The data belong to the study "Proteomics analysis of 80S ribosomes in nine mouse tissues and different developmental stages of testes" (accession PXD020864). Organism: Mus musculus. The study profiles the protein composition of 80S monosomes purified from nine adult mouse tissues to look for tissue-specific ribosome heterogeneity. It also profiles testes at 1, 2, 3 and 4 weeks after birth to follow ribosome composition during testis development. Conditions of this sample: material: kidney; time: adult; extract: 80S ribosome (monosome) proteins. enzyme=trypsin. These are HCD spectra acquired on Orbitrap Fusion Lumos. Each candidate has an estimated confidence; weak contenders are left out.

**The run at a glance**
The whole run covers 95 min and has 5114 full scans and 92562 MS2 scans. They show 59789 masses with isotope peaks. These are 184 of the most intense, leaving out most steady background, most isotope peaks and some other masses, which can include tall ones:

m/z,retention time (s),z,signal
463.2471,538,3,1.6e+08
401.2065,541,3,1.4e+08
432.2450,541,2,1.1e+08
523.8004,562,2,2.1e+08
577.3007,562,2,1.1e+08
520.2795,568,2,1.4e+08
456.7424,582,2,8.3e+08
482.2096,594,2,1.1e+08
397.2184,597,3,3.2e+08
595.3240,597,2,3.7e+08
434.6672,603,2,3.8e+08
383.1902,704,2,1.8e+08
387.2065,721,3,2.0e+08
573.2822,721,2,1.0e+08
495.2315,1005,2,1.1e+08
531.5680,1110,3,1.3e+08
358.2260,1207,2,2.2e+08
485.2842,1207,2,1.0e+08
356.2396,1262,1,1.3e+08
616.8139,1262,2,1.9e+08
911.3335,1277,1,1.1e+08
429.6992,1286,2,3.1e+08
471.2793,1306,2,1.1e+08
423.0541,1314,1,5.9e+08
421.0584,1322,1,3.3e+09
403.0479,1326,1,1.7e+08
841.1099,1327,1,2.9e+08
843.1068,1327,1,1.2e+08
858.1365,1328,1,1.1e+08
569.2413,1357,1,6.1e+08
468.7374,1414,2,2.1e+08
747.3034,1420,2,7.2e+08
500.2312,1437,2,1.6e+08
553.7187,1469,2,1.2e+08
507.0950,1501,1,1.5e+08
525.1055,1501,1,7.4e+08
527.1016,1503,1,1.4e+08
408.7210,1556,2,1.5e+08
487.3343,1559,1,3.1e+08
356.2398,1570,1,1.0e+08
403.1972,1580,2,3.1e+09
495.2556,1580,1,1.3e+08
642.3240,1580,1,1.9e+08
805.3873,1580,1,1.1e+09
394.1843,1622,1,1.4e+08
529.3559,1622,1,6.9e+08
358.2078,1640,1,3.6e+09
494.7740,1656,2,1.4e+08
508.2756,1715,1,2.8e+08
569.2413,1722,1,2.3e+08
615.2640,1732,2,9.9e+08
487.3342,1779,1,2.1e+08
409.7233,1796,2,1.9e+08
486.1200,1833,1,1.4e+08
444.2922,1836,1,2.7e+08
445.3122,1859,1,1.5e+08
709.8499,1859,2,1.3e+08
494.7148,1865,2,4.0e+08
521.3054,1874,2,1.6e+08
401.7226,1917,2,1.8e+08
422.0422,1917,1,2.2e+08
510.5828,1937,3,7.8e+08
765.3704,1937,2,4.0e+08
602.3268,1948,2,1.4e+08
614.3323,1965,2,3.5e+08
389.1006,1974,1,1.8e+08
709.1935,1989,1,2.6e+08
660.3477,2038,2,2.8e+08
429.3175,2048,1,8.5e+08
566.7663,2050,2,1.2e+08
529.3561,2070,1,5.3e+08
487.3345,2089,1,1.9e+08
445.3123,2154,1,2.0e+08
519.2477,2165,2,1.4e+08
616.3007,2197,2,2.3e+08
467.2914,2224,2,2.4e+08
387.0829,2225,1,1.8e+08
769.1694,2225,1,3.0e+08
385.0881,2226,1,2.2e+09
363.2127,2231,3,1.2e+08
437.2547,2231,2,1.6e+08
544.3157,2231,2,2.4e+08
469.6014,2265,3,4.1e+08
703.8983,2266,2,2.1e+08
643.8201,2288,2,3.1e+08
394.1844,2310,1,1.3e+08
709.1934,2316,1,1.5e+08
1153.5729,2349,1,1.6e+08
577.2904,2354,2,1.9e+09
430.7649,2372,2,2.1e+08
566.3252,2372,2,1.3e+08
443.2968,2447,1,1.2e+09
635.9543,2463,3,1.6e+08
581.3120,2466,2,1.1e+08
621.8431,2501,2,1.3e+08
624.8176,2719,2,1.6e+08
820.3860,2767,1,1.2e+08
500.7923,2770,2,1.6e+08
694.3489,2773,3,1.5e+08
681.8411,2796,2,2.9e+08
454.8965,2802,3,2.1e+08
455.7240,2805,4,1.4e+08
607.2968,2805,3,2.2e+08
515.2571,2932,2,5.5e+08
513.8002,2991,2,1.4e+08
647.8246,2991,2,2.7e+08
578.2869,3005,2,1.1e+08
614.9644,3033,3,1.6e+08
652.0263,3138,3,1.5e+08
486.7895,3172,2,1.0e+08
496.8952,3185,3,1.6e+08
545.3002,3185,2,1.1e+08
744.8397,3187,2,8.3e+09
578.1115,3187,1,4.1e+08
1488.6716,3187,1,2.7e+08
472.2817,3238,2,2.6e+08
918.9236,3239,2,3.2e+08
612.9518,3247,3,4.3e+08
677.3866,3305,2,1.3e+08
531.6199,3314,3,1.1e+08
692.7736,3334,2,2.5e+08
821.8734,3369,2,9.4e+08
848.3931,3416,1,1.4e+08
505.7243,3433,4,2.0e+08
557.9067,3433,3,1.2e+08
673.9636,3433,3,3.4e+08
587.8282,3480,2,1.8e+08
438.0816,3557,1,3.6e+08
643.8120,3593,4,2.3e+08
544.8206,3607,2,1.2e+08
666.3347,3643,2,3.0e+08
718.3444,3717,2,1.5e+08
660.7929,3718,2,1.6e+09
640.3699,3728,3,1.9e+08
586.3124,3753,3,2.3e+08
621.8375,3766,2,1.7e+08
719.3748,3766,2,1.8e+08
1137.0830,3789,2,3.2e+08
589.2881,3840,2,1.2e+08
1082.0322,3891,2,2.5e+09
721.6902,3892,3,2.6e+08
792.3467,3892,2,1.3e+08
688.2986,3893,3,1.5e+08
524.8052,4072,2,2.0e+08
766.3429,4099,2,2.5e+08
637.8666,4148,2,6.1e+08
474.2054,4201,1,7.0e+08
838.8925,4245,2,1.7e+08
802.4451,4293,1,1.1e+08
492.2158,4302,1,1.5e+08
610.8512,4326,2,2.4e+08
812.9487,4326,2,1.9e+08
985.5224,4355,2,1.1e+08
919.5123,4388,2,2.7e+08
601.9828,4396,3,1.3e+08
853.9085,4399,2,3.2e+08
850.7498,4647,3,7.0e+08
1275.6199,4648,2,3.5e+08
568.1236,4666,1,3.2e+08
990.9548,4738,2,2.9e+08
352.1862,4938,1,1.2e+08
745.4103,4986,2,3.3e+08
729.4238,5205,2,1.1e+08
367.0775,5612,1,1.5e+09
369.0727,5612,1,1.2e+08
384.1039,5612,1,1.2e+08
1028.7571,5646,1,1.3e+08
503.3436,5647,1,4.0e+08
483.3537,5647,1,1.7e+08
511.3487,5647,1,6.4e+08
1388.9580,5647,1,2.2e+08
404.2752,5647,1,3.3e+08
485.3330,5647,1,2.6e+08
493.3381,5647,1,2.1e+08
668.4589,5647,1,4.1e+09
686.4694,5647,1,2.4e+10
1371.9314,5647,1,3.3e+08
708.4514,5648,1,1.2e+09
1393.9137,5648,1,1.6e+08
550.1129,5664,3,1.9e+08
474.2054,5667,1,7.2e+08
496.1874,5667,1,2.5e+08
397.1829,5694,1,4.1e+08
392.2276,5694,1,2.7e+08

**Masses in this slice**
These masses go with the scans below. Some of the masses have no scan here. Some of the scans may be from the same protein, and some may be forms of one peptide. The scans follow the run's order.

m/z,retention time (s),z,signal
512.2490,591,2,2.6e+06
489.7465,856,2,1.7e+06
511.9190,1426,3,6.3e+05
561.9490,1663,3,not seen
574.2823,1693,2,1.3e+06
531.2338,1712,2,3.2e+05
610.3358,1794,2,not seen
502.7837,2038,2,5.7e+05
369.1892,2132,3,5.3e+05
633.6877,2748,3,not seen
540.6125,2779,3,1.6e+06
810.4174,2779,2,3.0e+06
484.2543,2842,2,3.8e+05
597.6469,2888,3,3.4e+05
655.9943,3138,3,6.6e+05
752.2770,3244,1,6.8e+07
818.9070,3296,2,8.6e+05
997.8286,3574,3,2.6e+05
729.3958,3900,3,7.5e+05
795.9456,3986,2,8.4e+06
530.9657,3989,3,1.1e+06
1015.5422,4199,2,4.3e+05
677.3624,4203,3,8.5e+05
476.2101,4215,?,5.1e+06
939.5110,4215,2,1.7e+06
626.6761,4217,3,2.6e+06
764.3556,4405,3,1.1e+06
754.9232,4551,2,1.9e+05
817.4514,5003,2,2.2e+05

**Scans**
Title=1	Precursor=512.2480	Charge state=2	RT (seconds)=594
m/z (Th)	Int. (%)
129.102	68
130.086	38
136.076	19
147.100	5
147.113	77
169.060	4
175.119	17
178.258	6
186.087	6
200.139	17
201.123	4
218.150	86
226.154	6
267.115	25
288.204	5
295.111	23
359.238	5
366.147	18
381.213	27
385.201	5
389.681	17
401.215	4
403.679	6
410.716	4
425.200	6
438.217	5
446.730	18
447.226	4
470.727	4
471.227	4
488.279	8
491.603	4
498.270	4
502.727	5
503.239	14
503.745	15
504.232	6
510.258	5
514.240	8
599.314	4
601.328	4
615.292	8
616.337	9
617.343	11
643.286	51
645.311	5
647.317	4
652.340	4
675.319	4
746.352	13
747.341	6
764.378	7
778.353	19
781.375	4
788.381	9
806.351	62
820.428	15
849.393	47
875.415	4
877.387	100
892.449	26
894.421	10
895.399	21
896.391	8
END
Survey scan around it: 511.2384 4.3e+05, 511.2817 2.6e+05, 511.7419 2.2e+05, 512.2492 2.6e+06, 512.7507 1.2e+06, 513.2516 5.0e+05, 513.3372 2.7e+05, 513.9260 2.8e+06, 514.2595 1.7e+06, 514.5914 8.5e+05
Peak identities: y(1)-H2O = 129.102, y(1)-NH3 = 130.086, imm(Y) = 136.076, y(1) = 147.113, y(2)-H2O = 200.139, y(2)-NH3 = 201.123, y(2) = 218.150, y(3) = 381.213, b(3) = 385.201, b(6)++ = 403.679, y(7)-NH3++ = 438.217, y(7)++ = 446.730, y(4) = 510.258, b(4) = 514.240, a(5) = 615.292, b(5) = 643.286, a(6) = 778.353, b(6) = 806.351, a(7) = 849.393, b(7) = 877.387, y(7) = 892.449
Call: MPREEYAK
How sure: 99%
Not ruled out: none

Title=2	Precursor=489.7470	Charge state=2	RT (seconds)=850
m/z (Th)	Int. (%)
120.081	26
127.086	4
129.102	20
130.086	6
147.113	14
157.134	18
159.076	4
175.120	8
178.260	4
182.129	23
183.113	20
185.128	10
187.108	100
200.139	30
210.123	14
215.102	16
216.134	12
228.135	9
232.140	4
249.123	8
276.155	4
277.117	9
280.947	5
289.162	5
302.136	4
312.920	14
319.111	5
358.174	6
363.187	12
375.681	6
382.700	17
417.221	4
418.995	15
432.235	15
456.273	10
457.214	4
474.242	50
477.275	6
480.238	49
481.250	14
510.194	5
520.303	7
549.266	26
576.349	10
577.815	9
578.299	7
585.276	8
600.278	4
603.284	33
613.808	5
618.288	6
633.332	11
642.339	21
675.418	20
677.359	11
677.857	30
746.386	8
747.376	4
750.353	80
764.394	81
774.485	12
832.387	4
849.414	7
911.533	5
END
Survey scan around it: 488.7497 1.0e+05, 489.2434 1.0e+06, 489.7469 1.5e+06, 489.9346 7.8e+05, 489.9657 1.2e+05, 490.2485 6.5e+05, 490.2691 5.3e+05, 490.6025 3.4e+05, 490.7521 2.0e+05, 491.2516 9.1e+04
Peak identities: y(1)-H2O = 129.102, y(1)-NH3 = 130.086, y(1) = 147.113, a(2) = 187.108, b(2) = 215.102, y(2) = 276.155, b(3) = 302.136, y(3) = 363.187, y(6)++ = 382.700, y(7)++ = 432.235, y(4) = 549.266, y(5) = 677.359, y(6)-H2O = 746.386, y(6) = 764.394, b(7) = 832.387
Call: DVSKWSEK
How sure: 99%
Not ruled out: none
Apparently also in the isolation window: QVFEGQNR (2+, m/z 489.24): y(1) = 175.120, b(2) = 228.135, y(2) = 289.162, y(3) = 417.221, y(4) = 474.242, y(5) = 603.284, y(6) = 750.353

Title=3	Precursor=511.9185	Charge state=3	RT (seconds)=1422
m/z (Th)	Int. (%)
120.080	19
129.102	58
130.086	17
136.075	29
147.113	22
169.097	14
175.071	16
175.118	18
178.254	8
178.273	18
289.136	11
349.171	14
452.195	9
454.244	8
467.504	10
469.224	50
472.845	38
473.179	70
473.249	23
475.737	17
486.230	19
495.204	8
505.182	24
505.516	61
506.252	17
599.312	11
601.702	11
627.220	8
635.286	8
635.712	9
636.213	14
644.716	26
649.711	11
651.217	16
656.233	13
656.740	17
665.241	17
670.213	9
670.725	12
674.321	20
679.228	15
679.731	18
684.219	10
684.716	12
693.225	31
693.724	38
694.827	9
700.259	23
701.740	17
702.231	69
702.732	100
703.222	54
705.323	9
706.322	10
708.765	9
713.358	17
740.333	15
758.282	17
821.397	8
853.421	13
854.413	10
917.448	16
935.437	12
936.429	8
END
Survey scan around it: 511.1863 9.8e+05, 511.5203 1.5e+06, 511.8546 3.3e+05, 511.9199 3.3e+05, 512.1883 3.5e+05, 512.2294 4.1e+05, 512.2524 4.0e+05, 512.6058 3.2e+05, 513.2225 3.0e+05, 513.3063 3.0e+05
Peak identities: imm(F) = 120.080, y(1)-H2O = 129.102, y(1)-NH3 = 130.086, imm(Y) = 136.075, y(1) = 147.113, b(2)-NH3 = 169.097, y(3) = 349.171, b(5) = 454.244, y(13)+++ = 469.224, y(4) = 486.230, precursor-NH3+++ = 506.252, y(5) = 599.312, b(7) = 674.321, y(6) = 713.358, b(8) = 821.397, y(8) = 917.448, b(9) = 935.437
Call: KGPNGYGFNLHSDK
How sure: 99%
Not ruled out: none

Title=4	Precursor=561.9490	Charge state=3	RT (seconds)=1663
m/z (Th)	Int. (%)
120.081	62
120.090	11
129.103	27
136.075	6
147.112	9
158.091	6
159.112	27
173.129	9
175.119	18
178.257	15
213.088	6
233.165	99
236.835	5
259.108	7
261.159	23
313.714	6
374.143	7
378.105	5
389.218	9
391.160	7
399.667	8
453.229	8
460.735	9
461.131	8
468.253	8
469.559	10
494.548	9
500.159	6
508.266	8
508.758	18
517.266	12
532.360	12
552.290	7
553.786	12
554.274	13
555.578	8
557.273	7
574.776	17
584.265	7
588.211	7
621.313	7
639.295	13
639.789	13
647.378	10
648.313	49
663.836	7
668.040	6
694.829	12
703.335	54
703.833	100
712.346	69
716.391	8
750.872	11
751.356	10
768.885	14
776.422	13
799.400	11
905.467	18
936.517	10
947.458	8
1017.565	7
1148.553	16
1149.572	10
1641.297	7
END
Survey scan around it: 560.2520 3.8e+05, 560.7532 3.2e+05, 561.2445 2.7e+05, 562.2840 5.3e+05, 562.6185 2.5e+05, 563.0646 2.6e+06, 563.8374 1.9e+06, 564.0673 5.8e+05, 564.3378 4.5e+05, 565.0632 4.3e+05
Peak identities: imm(F) = 120.081, y(1)-H2O = 129.103, y(1) = 147.112, a(2) = 233.165, b(2) = 261.159, b(3) = 389.218, int QFD = 391.160, y(8)-H2O++ = 508.266, y(8)-NH3++ = 508.758, y(8)++ = 517.266, y(4) = 532.360, y(9)++ = 574.776, y(5) = 647.378, y(10)++ = 648.313, y(11)-H2O++ = 703.335, y(11)-NH3++ = 703.833, y(11)++ = 712.346, y(12)++ = 768.885, y(6) = 776.422, y(7) = 905.467, y(9) = 1148.553
Call: FIQFDQEEDTKRK
How sure: 99%
Not ruled out: none

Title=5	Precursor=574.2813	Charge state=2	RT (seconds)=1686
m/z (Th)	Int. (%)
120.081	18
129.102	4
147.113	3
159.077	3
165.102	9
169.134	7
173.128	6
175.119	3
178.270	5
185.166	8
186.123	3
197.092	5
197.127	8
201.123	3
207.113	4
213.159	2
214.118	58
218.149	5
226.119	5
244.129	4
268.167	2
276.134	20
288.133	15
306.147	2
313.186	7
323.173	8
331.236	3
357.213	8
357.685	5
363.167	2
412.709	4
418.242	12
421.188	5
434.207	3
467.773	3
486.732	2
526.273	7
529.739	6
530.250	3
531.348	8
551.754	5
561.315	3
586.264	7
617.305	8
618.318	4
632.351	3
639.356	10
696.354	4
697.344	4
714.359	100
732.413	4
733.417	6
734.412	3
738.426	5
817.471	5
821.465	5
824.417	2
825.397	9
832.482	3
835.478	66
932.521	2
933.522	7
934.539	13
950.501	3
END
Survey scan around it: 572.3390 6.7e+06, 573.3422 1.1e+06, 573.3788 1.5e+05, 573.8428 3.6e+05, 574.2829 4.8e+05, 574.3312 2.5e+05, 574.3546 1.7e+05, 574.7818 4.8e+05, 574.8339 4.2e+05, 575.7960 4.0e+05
Peak identities: imm(F) = 120.081, y(1)-H2O = 129.102, y(1) = 147.113, b(2) = 159.077, y(2)-NH3 = 244.129, b(3)-H2O = 288.133, b(3) = 306.147, int QPP = 323.173, y(6)++ = 357.685, int SFQ = 363.167, y(3) = 421.188, b(4) = 434.207, y(8)-NH3++ = 486.732, y(9)-NH3++ = 530.250, y(5) = 617.305, y(6)-NH3 = 697.344, y(6) = 714.359, y(7)-NH3 = 825.397
Call: ASFQPPVC(cam)NK
How sure: 99%
Not ruled out: none
Apparently also in the isolation window: VNVPVIGGHAGK (2+, m/z 574.33): b(2) = 214.118, b(3) = 313.186, y(6) = 526.273, y(7) = 639.356, y(8) = 738.426, y(9) = 835.478

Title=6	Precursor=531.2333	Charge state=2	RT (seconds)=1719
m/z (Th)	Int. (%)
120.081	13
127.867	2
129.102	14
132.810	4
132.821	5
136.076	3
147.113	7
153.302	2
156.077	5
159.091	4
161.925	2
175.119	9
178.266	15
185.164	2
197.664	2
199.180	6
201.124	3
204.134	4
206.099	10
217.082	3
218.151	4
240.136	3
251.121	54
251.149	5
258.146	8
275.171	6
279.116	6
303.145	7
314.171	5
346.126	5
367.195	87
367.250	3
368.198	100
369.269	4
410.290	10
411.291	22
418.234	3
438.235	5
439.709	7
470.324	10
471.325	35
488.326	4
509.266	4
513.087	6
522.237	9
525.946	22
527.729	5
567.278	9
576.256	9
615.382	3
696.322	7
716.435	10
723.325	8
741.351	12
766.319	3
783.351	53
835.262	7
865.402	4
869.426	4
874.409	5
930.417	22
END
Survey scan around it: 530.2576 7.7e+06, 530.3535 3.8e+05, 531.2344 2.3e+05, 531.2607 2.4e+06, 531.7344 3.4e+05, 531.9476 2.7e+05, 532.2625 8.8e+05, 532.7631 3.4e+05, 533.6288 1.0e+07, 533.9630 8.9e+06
Peak identities: imm(F) = 120.081, y(1)-H2O = 129.102, imm(Y) = 136.076, y(1) = 147.113, a(2) = 251.121, y(2)-NH3 = 258.146, y(2) = 275.171, b(2) = 279.116, int SEE = 346.126, y(3) = 438.235, y(4) = 567.278, y(5) = 696.322, y(6)-NH3 = 766.319, y(6) = 783.351, y(7) = 930.417
Call: MFSEEYQK
How sure: 99%
Not ruled out: none

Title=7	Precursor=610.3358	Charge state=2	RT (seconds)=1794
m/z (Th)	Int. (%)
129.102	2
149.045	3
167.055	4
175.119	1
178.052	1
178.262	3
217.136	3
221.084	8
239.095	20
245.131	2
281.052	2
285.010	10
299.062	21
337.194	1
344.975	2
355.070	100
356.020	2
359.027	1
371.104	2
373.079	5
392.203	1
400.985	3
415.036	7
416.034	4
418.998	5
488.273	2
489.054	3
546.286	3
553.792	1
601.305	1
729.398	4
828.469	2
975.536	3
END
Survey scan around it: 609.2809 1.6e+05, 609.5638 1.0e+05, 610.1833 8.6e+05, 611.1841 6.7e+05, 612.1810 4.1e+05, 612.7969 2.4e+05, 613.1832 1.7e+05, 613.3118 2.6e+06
Peak identities: y(1)-H2O = 129.102, a(2) = 217.136, b(2) = 245.131, b(3) = 392.203, y(9)++ = 488.273, y(10)++ = 553.792, y(7) = 729.398, y(8) = 828.469, y(9) = 975.536
Call: IMFVGGPNTRK
How sure: 90%
Not ruled out: none

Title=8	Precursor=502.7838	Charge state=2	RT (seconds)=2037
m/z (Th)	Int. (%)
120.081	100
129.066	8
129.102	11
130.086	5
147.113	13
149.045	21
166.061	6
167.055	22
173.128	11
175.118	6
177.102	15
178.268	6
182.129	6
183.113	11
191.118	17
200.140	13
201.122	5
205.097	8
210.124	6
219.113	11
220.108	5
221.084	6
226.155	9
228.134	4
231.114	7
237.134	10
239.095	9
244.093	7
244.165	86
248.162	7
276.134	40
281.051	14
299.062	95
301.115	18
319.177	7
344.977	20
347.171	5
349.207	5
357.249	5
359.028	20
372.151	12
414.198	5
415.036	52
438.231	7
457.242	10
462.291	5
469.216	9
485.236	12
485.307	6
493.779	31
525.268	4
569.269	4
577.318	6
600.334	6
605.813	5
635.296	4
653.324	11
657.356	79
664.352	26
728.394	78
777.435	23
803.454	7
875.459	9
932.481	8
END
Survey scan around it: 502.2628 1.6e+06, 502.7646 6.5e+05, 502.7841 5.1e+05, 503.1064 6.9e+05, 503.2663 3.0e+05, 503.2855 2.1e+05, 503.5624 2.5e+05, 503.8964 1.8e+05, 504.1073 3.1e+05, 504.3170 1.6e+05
Peak identities: y(1)-H2O = 129.102, y(1)-NH3 = 130.086, y(1) = 147.113, a(2) = 200.140, b(2)-H2O = 210.124, b(2) = 228.134, y(2) = 248.162, y(3) = 349.207, y(4) = 462.291, precursor-H2O++ = 493.779, b(5)-H2O = 525.268, y(5) = 577.318, y(6) = 664.352, y(7) = 777.435
Call: QVLSDLTTK
How sure: 90%
Not ruled out: none
Apparently also in the isolation window: AGFAGDQIPK (2+, m/z 502.26): b(2) = 129.066, y(2) = 244.165, b(3) = 276.134, b(4) = 347.171, y(3) = 357.249, y(4) = 485.307, y(5) = 600.334, y(6) = 657.356, y(7) = 728.394, y(8) = 875.459, y(9) = 932.481

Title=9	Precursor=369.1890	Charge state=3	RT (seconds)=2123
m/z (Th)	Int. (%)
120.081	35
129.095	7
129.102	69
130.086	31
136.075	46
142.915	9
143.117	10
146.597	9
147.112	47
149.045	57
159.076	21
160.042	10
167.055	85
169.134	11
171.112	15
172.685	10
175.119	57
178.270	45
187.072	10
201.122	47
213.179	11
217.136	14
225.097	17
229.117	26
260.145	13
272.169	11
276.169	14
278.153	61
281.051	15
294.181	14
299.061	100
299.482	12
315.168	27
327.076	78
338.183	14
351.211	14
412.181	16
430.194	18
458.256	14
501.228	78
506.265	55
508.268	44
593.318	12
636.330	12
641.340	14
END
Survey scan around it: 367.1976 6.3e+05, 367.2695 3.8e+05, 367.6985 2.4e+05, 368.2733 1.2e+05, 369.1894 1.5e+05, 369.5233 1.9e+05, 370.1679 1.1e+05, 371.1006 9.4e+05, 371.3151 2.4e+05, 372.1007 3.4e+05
Peak identities: y(1)-H2O = 129.102, y(1)-NH3 = 130.086, y(1) = 147.112, a(2) = 159.076, b(2) = 187.072, y(2)-H2O = 260.145, y(2) = 278.153, b(3) = 315.168, b(4)-H2O = 412.181, b(4) = 430.194, b(5) = 501.228, y(4) = 506.265
Call: DAKDAVDLMK
How sure: 99%
Not ruled out: none

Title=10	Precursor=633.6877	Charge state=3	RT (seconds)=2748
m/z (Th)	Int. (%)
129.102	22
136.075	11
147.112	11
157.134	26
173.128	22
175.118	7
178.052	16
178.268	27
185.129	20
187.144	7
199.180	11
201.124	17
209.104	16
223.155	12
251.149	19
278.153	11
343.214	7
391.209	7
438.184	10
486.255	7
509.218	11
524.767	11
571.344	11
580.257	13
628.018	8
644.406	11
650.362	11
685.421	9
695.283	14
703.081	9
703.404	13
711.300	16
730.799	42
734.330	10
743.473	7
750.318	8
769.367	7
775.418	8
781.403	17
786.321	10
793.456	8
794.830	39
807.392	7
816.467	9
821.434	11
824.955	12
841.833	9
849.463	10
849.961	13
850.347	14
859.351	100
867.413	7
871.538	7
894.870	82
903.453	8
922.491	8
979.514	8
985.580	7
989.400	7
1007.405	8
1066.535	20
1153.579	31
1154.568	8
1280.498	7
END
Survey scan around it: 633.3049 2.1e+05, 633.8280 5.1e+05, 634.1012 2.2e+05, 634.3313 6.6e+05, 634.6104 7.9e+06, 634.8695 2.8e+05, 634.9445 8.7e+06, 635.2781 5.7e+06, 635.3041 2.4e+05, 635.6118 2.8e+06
Peak identities: y(1) = 175.118, a(2) = 223.155, b(2) = 251.149, precursor-NH3+++ = 628.018, y(6) = 644.406, y(7) = 743.473, y(14)++ = 775.418, y(15)++ = 824.955, y(8) = 871.538, y(9) = 985.580
Call: HLVVVDNHNQVVGLVTR
How sure: 90%
Not ruled out: none

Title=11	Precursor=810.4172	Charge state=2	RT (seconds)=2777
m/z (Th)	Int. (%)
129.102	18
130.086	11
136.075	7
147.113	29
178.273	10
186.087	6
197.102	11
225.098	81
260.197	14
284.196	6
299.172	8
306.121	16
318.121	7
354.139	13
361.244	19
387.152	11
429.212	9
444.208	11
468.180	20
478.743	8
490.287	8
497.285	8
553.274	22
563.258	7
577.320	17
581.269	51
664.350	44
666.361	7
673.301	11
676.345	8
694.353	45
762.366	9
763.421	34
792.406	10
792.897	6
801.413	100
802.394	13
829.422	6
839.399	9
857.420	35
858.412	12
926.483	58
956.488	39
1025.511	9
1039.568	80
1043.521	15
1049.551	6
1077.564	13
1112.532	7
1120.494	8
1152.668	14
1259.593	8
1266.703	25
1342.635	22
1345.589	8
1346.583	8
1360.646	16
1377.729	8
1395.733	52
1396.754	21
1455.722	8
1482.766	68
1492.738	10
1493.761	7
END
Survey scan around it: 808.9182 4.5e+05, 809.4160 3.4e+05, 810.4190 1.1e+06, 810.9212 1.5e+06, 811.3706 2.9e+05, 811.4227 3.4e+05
Peak identities: y(1)-H2O = 129.102, y(1)-NH3 = 130.086, imm(Y) = 136.075, y(1) = 147.113, a(2) = 197.102, b(2) = 225.098, y(2) = 260.197, b(3) = 354.139, y(3) = 361.244, b(7)++ = 429.212, int SENI = 444.208, b(4) = 468.180, b(8)++ = 478.743, y(4) = 490.287, a(5) = 553.274, b(5)-H2O = 563.258, y(5) = 577.320, b(5) = 581.269, y(6) = 664.350, a(6) = 666.361, b(6)-H2O = 676.345, b(6) = 694.353, y(7) = 763.421, precursor-H2O++ = 801.413, a(7) = 829.422, b(7)-H2O = 839.399, b(7) = 857.420, y(8) = 926.483, b(8) = 956.488, b(9)-H2O = 1025.511, y(9) = 1039.568, b(9) = 1043.521, b(10)-H2O = 1112.532, y(10) = 1152.668, b(11) = 1259.593, y(11) = 1266.703, b(12)-H2O = 1342.635, b(12) = 1360.646, y(12)-H2O = 1377.729, y(12) = 1395.733, b(13)-H2O = 1455.722, y(13) = 1482.766
Call: HSENILYVSSETIK
How sure: 99%
Not ruled out: none

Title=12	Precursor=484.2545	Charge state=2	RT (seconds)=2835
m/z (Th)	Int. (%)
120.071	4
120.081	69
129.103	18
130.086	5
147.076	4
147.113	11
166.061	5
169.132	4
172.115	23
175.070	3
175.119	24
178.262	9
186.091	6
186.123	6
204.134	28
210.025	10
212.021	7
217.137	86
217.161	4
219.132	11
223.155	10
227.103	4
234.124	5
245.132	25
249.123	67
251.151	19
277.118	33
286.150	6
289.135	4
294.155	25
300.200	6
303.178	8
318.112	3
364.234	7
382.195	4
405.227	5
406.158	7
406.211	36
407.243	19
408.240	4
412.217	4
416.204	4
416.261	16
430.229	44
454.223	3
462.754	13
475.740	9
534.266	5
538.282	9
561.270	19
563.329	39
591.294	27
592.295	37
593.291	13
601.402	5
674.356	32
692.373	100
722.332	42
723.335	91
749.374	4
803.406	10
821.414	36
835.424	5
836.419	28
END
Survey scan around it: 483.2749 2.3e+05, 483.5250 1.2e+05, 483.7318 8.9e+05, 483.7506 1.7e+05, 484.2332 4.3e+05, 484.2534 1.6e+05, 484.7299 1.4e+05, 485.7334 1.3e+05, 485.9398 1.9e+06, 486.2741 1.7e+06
Peak identities: a(1) = 129.103, y(1)-NH3 = 130.086, y(1) = 147.113, y(2)-H2O = 186.123, y(2) = 204.134, b(2) = 294.155, y(7)++ = 406.211, b(3) = 407.243, y(4)-H2O = 412.217, y(4) = 430.229, precursor-NH3++ = 475.740, b(4) = 538.282, y(5) = 561.270, y(6) = 674.356
Call: (carb)-LHLMPEGK
How sure: 85%
Not ruled out: none

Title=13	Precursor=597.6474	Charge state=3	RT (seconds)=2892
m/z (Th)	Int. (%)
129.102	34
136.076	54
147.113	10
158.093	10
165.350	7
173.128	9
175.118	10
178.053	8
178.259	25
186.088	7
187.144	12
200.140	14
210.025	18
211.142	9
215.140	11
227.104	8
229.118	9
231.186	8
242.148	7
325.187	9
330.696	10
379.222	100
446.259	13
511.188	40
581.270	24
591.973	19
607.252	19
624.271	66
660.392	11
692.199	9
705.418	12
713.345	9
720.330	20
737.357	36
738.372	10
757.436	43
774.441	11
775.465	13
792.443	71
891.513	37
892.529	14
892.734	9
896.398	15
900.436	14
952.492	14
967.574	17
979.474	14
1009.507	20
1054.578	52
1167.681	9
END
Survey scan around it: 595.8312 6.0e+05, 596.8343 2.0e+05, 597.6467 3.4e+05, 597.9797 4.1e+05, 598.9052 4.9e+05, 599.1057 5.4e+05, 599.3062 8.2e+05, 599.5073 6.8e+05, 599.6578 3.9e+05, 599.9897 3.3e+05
Peak identities: y(1)-H2O = 129.102, imm(Y) = 136.076, y(1) = 147.113, int TI-CO = 187.144, int TI = 215.140, y(8)++ = 446.259, b(4) = 511.188, precursor-NH3+++ = 591.973, b(5)-NH3 = 607.252, b(5) = 624.271, y(6) = 705.418, b(6)-NH3 = 720.330, b(6) = 737.357, y(7)-H2O = 774.441, y(7) = 792.443, y(8) = 891.513, y(9) = 1054.578
Call: (carb)-HSENILYVSSETIKK
How sure: 70%
Not ruled out: none

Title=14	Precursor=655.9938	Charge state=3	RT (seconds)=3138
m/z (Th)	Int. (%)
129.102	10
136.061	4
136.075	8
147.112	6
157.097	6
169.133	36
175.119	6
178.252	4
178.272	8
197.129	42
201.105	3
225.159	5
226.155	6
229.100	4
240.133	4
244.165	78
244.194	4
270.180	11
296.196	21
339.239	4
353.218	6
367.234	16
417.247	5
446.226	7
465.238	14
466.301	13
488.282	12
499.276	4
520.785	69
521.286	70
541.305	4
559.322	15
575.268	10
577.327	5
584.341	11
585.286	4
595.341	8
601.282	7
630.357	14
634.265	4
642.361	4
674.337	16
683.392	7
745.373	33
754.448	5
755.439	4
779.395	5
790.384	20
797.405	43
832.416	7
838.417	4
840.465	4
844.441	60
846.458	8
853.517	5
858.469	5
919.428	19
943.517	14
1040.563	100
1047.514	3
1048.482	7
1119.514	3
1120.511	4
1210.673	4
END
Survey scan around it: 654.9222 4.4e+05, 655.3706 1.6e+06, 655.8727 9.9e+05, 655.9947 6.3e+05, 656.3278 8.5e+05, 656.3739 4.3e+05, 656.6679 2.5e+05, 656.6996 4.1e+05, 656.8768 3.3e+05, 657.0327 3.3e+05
Peak identities: imm(Y) = 136.075, y(1) = 175.119, b(2)-NH3 = 240.133, b(3)-NH3 = 353.218, y(3) = 417.247, y(4) = 488.282, y(5)-H2O = 541.305, y(5) = 559.322, y(6) = 630.357, y(7) = 790.384, y(8) = 919.428, y(9) = 1048.482, y(10) = 1119.514, y(10) isotope = 1120.511
Call: QKLYTVNAEEC(cam)AAALER
How sure: 90%
Not ruled out: none
Apparently also in the isolation window: VGIPVVAVESDPK (2+, m/z 655.37): y(1) = 147.112, b(2) = 157.097, y(2) = 244.165, b(3) = 270.180, b(4) = 367.234, y(4) = 446.226, b(5) = 466.301, y(5) = 575.268, y(6) = 674.337, y(7) = 745.373, y(8) = 844.441, y(10) = 1040.563, y(12) = 1210.673

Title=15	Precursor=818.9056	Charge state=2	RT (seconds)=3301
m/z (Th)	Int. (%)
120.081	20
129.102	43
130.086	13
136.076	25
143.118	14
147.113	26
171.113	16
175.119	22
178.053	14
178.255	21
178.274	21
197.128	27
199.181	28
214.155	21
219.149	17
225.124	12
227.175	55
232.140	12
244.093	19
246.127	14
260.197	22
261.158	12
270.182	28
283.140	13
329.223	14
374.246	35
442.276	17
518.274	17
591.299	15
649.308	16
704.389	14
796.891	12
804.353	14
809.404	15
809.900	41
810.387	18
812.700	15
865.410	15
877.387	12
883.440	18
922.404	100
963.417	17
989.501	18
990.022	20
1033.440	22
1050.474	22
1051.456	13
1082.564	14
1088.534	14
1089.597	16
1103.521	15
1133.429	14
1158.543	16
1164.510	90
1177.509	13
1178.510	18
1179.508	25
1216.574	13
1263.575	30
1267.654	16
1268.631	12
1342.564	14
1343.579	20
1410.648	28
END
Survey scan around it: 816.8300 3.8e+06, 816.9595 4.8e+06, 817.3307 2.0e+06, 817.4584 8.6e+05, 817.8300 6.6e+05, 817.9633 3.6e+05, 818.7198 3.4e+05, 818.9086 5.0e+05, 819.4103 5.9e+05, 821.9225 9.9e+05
Peak identities: imm(F) = 120.081, y(1) = 175.119, a(2) = 199.181, b(2) = 227.175, y(2) = 232.140, int LF = 261.158, b(3) = 374.246, y(5) = 518.274, y(6) = 649.308, precursor-H2O++ = 809.900, y(9) = 922.404, y(10)-NH3 = 1033.440, y(10) = 1050.474, y(11) = 1164.510, y(12) = 1263.575, y(13) = 1410.648
Call: ILFVNQGSEMASQGR
How sure: 99%
Not ruled out: none

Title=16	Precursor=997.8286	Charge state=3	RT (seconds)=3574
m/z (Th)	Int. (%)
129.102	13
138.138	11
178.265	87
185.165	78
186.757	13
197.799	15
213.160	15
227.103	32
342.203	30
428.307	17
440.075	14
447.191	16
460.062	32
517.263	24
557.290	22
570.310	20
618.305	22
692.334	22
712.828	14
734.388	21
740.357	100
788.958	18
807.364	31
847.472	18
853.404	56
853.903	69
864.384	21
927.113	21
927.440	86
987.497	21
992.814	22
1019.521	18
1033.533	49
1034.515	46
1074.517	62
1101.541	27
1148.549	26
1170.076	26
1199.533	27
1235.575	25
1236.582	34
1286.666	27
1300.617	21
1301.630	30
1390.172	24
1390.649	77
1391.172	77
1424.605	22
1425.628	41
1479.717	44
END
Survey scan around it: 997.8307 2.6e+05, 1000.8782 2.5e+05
Peak identities: a(2) = 185.165, b(2) = 213.160, int PFSN(deam) = 447.191, y(9)++ = 517.263, y(11)++ = 618.305, int PSQEHL = 692.334, y(6) = 734.388, y(13)++ = 740.357, y(7) = 847.472, y(15)++ = 853.404, y(15)++ isotope = 853.903, y(25)+++ = 927.113, b(9) = 1019.521, y(9) = 1033.533, y(10) = 1148.549, y(11) = 1235.575, y(11) isotope = 1236.582, b(12) = 1286.666, y(25)++ = 1390.172, y(13) = 1479.717
Call: VIPSQEHLDGPLPEPFSN(deam)GEIQKESSR
How sure: 90%
Not ruled out: none

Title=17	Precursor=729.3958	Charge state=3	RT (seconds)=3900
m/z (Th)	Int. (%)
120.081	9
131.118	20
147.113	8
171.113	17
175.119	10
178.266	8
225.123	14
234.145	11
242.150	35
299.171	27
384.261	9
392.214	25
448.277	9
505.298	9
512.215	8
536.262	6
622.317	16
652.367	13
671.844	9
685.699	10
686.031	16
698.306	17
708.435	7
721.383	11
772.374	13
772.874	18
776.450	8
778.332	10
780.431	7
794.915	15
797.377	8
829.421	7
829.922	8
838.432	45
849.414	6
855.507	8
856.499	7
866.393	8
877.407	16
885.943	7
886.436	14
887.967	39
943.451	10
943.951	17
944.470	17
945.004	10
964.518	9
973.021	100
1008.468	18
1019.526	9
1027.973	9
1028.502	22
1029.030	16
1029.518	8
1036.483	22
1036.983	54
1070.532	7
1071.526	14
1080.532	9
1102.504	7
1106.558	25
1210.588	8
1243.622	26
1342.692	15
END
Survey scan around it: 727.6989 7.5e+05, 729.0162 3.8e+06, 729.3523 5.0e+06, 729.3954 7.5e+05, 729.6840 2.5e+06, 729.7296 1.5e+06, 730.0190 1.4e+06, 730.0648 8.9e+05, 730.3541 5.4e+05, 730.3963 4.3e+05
Peak identities: imm(F) = 120.081, int GL = 171.113, y(1) = 175.119, b(2)-NH3 = 225.123, b(2) = 242.150, b(3) = 299.171, y(10)++ = 622.317, y(11)++ = 671.844, y(12)++ = 721.383, y(6) = 776.450, y(13)++ = 794.915, y(14)-H2O++ = 829.421, y(14)-NH3++ = 829.922, y(14)++ = 838.432, y(15)++ = 887.967, y(17)++ = 973.021, y(8) = 1019.526, y(9) = 1106.558, y(10) = 1243.622, y(11) = 1342.692
Call: LQGLVSFVVHSQDQIMTKR
How sure: 99%
Not ruled out: none

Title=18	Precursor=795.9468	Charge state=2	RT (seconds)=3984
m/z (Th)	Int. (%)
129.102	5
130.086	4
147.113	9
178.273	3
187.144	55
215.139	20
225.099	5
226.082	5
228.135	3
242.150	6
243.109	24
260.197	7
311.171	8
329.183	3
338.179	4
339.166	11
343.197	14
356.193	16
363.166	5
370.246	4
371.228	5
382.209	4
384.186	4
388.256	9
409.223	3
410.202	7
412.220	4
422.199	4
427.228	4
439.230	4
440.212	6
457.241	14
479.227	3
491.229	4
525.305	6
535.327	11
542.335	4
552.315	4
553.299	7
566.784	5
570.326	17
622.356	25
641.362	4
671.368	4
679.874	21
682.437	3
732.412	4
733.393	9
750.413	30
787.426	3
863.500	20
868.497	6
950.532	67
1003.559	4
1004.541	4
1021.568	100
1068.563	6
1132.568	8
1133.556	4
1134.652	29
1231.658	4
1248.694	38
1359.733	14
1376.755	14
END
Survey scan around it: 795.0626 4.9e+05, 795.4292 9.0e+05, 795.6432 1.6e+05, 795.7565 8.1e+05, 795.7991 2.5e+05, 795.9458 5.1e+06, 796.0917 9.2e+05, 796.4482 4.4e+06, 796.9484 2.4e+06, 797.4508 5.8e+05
Peak identities: y(1)-H2O = 129.102, y(1)-NH3 = 130.086, y(1) = 147.113, a(2) = 187.144, b(2) = 215.139, int NL = 228.135, int IQ = 242.150, int QN = 243.109, y(2) = 260.197, int SIQ-H2O = 311.171, int SIQ = 329.183, b(3) = 343.197, int IQN = 356.193, int QSF = 363.166, y(3)-H2O = 370.246, y(3)-NH3 = 371.228, y(3) = 388.256, int QNLA = 427.228, b(4)-H2O = 439.230, b(4)-NH3 = 440.212, b(4) = 457.241, int QSFQ = 491.229, y(4) = 535.327, b(5)-H2O = 552.315, b(5)-NH3 = 553.299, b(5) = 570.326, y(5) = 622.356, b(6) = 641.362, y(12)-H2O++ = 679.874, y(6)-H2O = 732.412, y(6)-NH3 = 733.393, y(6) = 750.413, y(7) = 863.500, y(8) = 950.532, y(9)-H2O = 1003.559, y(9)-NH3 = 1004.541, y(9) = 1021.568, y(10) = 1134.652, y(11) = 1248.694, y(12)-NH3 = 1359.733, y(12) = 1376.755
Call: TIQNLASIQSFQIK
How sure: 99%
Not ruled out: none

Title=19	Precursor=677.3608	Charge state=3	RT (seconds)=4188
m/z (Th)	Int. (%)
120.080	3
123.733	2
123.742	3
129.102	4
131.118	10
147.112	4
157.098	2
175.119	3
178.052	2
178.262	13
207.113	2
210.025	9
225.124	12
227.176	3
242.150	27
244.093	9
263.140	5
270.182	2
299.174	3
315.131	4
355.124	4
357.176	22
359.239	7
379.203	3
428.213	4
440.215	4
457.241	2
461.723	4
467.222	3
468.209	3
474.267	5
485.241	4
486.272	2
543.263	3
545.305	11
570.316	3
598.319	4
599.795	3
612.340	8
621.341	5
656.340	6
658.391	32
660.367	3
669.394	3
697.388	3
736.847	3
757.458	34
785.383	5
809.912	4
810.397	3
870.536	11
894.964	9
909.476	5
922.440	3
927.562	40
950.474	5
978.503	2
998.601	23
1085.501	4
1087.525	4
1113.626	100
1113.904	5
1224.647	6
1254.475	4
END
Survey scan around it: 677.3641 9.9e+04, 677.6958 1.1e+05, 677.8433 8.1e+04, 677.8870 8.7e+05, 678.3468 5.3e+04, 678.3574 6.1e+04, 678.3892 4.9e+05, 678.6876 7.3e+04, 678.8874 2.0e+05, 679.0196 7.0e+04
Compared with scan 17, this peptide measures about 156.11 Da lighter. Recurring here: scan 17's b(2) and b(3). Shifted by that mass, divided by the ion's charge: scan 17's y(9) to 950.474 (y(8) here), y(10) to 1087.525 (y(9) here), y(15)++ to 809.912 (y(14)++ here), y(17)++ to 894.964 (y(16)++ here).
Peak identities: imm(F) = 120.080, y(1)-H2O = 129.102, y(1) = 147.112, b(2)-NH3 = 225.124, b(2) = 242.150, b(3) = 299.174, y(3) = 379.203, y(8)-NH3++ = 467.222, y(4)-H2O = 474.267, y(14)++ = 809.912, y(16)++ = 894.964, y(8) = 950.474, y(9) = 1087.525
Call: LQGLVSFVVHSQDQIMTK
How sure: 90%
Not ruled out: none
Apparently also in the isolation window: IQDAGLVLADALR (2+, m/z 677.89): y(1) = 175.119, b(3) = 357.176, y(3) = 359.239, b(4) = 428.213, y(5) = 545.305, b(6) = 598.319, y(6) = 658.391, b(7) = 697.388, y(7) = 757.458, y(9) = 927.562, y(10) = 998.601, y(11) = 1113.626

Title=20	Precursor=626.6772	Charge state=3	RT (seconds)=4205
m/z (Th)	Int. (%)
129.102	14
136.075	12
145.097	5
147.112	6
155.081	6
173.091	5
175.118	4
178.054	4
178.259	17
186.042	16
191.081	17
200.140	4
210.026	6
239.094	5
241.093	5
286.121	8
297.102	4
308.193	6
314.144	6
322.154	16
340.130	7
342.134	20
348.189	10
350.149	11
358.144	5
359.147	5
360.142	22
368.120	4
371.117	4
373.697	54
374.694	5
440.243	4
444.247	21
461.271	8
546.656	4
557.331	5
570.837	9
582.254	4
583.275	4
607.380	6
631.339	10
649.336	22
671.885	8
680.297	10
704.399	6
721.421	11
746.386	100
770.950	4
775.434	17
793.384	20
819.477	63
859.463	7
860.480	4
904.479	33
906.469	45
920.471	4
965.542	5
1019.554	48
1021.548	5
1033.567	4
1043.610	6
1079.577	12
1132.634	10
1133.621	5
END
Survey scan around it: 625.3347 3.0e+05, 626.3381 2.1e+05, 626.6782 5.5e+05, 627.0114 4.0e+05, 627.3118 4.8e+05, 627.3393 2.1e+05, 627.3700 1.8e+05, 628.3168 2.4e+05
Peak identities: a(2) = 129.102, y(1) = 147.112, int PG = 155.081, int PGM = 286.121, y(4) = 348.189, y(8)++ = 373.697, y(5)-NH3 = 444.247, y(5) = 461.271, y(7) = 649.336, b(7) = 680.297, y(8) = 746.386, b(8) = 793.384, y(9) = 859.463, b(9) = 906.469, b(10) = 1019.554, b(11) = 1132.634
Call: VGEGEHAILLLPGMLGSGK
How sure: 99%
Not ruled out: none
Apparently also in the isolation window: YWEAFLPEAK (2+, m/z 627.31): b(2) = 350.149, y(5) = 557.331, y(6) = 704.399, y(7) = 775.434, y(8) = 904.479

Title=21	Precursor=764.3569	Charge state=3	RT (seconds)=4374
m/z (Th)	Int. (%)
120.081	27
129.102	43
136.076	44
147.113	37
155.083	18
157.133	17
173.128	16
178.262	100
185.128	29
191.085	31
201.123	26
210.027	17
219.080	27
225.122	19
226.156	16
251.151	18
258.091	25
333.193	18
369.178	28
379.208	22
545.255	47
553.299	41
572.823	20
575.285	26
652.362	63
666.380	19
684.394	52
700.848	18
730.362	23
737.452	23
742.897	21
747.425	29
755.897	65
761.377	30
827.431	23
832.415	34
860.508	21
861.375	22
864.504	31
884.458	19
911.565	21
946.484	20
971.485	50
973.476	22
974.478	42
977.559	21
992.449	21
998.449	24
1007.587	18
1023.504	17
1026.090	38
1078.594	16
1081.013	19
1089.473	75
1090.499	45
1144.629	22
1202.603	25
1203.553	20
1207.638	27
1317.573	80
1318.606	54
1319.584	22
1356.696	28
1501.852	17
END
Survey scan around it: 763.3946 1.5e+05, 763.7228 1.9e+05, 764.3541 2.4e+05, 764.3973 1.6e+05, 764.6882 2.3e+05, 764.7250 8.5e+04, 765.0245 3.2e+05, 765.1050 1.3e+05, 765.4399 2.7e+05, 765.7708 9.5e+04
Peak identities: y(1)-H2O = 129.102, imm(Y) = 136.076, y(1) = 147.113, a(2) = 191.085, b(2) = 219.080, y(2) = 333.193, int LQH = 379.208, y(8)++ = 545.255, y(4) = 575.285, y(5) = 761.377, y(6) = 832.415, a(8) = 946.484, b(8) = 974.478, y(7) = 992.449, y(8) = 1089.473, y(10) = 1317.573
Call: MSYTLQHLPMPC(cam)AWNQWK
How sure: 99%
Not ruled out: none

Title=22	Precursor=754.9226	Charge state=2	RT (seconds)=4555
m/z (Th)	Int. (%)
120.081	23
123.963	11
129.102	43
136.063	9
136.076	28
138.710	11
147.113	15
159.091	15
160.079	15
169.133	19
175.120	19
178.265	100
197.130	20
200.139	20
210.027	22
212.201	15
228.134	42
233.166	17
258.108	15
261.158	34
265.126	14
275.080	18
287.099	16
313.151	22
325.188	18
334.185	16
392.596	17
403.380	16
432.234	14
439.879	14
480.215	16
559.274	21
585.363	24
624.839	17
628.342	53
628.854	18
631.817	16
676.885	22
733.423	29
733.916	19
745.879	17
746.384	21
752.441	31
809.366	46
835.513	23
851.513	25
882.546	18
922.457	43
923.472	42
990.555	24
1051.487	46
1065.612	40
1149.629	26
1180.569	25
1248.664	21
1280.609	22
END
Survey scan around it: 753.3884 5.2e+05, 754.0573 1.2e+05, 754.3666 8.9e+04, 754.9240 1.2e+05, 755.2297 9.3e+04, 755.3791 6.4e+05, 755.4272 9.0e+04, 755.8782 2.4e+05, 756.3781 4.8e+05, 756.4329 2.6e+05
Peak identities: a(1) = 129.102, y(1) = 147.113, y(2) = 261.158, b(3)-H2O = 313.151, b(5) = 559.274, y(13)++ = 676.885, y(7) = 752.441, y(8) = 851.513, y(10) = 1065.612, b(11) = 1149.629
Call: (carb)-LSSLDVVHAALVNK
How sure: 85%
Not ruled out: none

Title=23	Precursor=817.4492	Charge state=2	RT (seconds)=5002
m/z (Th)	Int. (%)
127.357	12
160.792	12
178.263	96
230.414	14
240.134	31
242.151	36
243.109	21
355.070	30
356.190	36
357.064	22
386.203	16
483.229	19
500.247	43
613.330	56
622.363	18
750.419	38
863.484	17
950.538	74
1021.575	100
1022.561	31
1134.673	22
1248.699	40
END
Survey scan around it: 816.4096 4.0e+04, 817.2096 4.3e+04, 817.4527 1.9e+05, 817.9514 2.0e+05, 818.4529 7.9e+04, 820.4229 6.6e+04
Against scan 18, this peptide measures about 43.00 Da heavier. Recurring here: scan 18's y(5), y(6), y(7), y(8), y(9), y(10) and y(11). Shifted by that mass: scan 18's b(3) to 386.203, b(4) to 500.247, b(5) to 613.330.
Peak identities: b(2)-H2O = 240.134, int IQ = 242.151, int QN = 243.109, b(3) = 386.203, b(4)-NH3 = 483.229, b(4) = 500.247, b(5) = 613.330, y(5) = 622.363, y(6) = 750.419, y(7) = 863.484, y(8) = 950.538, y(9) = 1021.575, y(10) = 1134.673, y(11) = 1248.699
Call: (carb)-TIQNLASIQSFQIK
How sure: 90%
Not ruled out: none

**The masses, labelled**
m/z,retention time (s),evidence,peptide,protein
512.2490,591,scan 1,MPREEYAK,Eci3
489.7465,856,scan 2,DVSKWSEK,Bphl
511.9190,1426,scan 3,KGPNGYGFNLHSDK,Nherf1
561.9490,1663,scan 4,FIQFDQEEDTKRK,Ufsp2
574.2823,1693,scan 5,ASFQPPVC(cam)NK,Haao
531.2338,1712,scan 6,MFSEEYQK,Gusb
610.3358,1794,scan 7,IMFVGGPNTRK,Haao
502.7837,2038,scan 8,QVLSDLTTK,Ufsp2
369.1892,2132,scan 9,DAKDAVDLMK,Bphl
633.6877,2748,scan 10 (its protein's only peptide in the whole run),HLVVVDNHNQVVGLVTR,Clcn7 (rests on one peptide)
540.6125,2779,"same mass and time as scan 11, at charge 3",HSENILYVSSETIK,Glyat
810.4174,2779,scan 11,HSENILYVSSETIK,Glyat
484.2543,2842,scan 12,(carb)-LHLMPEGK,Bphl
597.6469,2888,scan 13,(carb)-HSENILYVSSETIKK (uncertain),"Glyat, if the peptide is right"
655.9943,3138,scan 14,QKLYTVNAEEC(cam)AAALER,Eci3
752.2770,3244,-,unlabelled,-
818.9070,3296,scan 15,ILFVNQGSEMASQGR,Ufsp2
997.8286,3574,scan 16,VIPSQEHLDGPLPEPFSN(deam)GEIQKESSR,Nherf1
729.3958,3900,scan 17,LQGLVSFVVHSQDQIMTKR,Glyat
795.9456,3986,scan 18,TIQNLASIQSFQIK,Glyat
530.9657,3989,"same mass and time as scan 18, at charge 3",TIQNLASIQSFQIK,Glyat
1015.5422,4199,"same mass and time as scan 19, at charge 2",LQGLVSFVVHSQDQIMTK,Glyat
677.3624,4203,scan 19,LQGLVSFVVHSQDQIMTK,Glyat
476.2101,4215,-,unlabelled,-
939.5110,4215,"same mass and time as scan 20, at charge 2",VGEGEHAILLLPGMLGSGK,Bphl
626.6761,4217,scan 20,VGEGEHAILLLPGMLGSGK,Bphl
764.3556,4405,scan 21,MSYTLQHLPMPC(cam)AWNQWK,Glyat
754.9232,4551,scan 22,(carb)-LSSLDVVHAALVNK,Glyat
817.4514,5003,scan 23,(carb)-TIQNLASIQSFQIK,Glyat

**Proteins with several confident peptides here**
- Scans 1 and 14: 2 peptides of Enoyl-CoA delta isomerase 3, peroxisomal (Eci3, Q78JN3). These scans cover residues 279-303 of its 317 residues.
- Scans 2, 9, 12 and 20: 4 peptides of Serine hydrolase BPHL (Bphl, Q8R164). These scans cover residues 56-74, 117-126, 181-188 and 264-271 of its 291 residues.
- Scans 3 and 16: 2 peptides of Na(+)/H(+) exchange regulatory cofactor NHE-RF1 (Nherf1, P70441). These scans cover residues 154-167 and 239-265 of its 355 residues.
- Scans 4, 8 and 15: 3 peptides of Ufm1-specific protease 2 (Ufsp2, Q99K23). These scans cover residues 31-39, 79-91 and 362-376 of its 461 residues.
- Scans 5 and 7: 2 peptides of 3-hydroxyanthranilate 3,4-dioxygenase (Haao, Q78JT3). These scans cover residues 16-25 and 34-44 of its 286 residues.
- Scans 11, 17, 18, 19, 21, 22 and 23: 6 peptides of Glycine N-acyltransferase (Glyat, Q91XE0). These scans cover residues 114-141, 170-183, 239-257 and 275-292 of its 296 residues. Scan 13 may belong here too.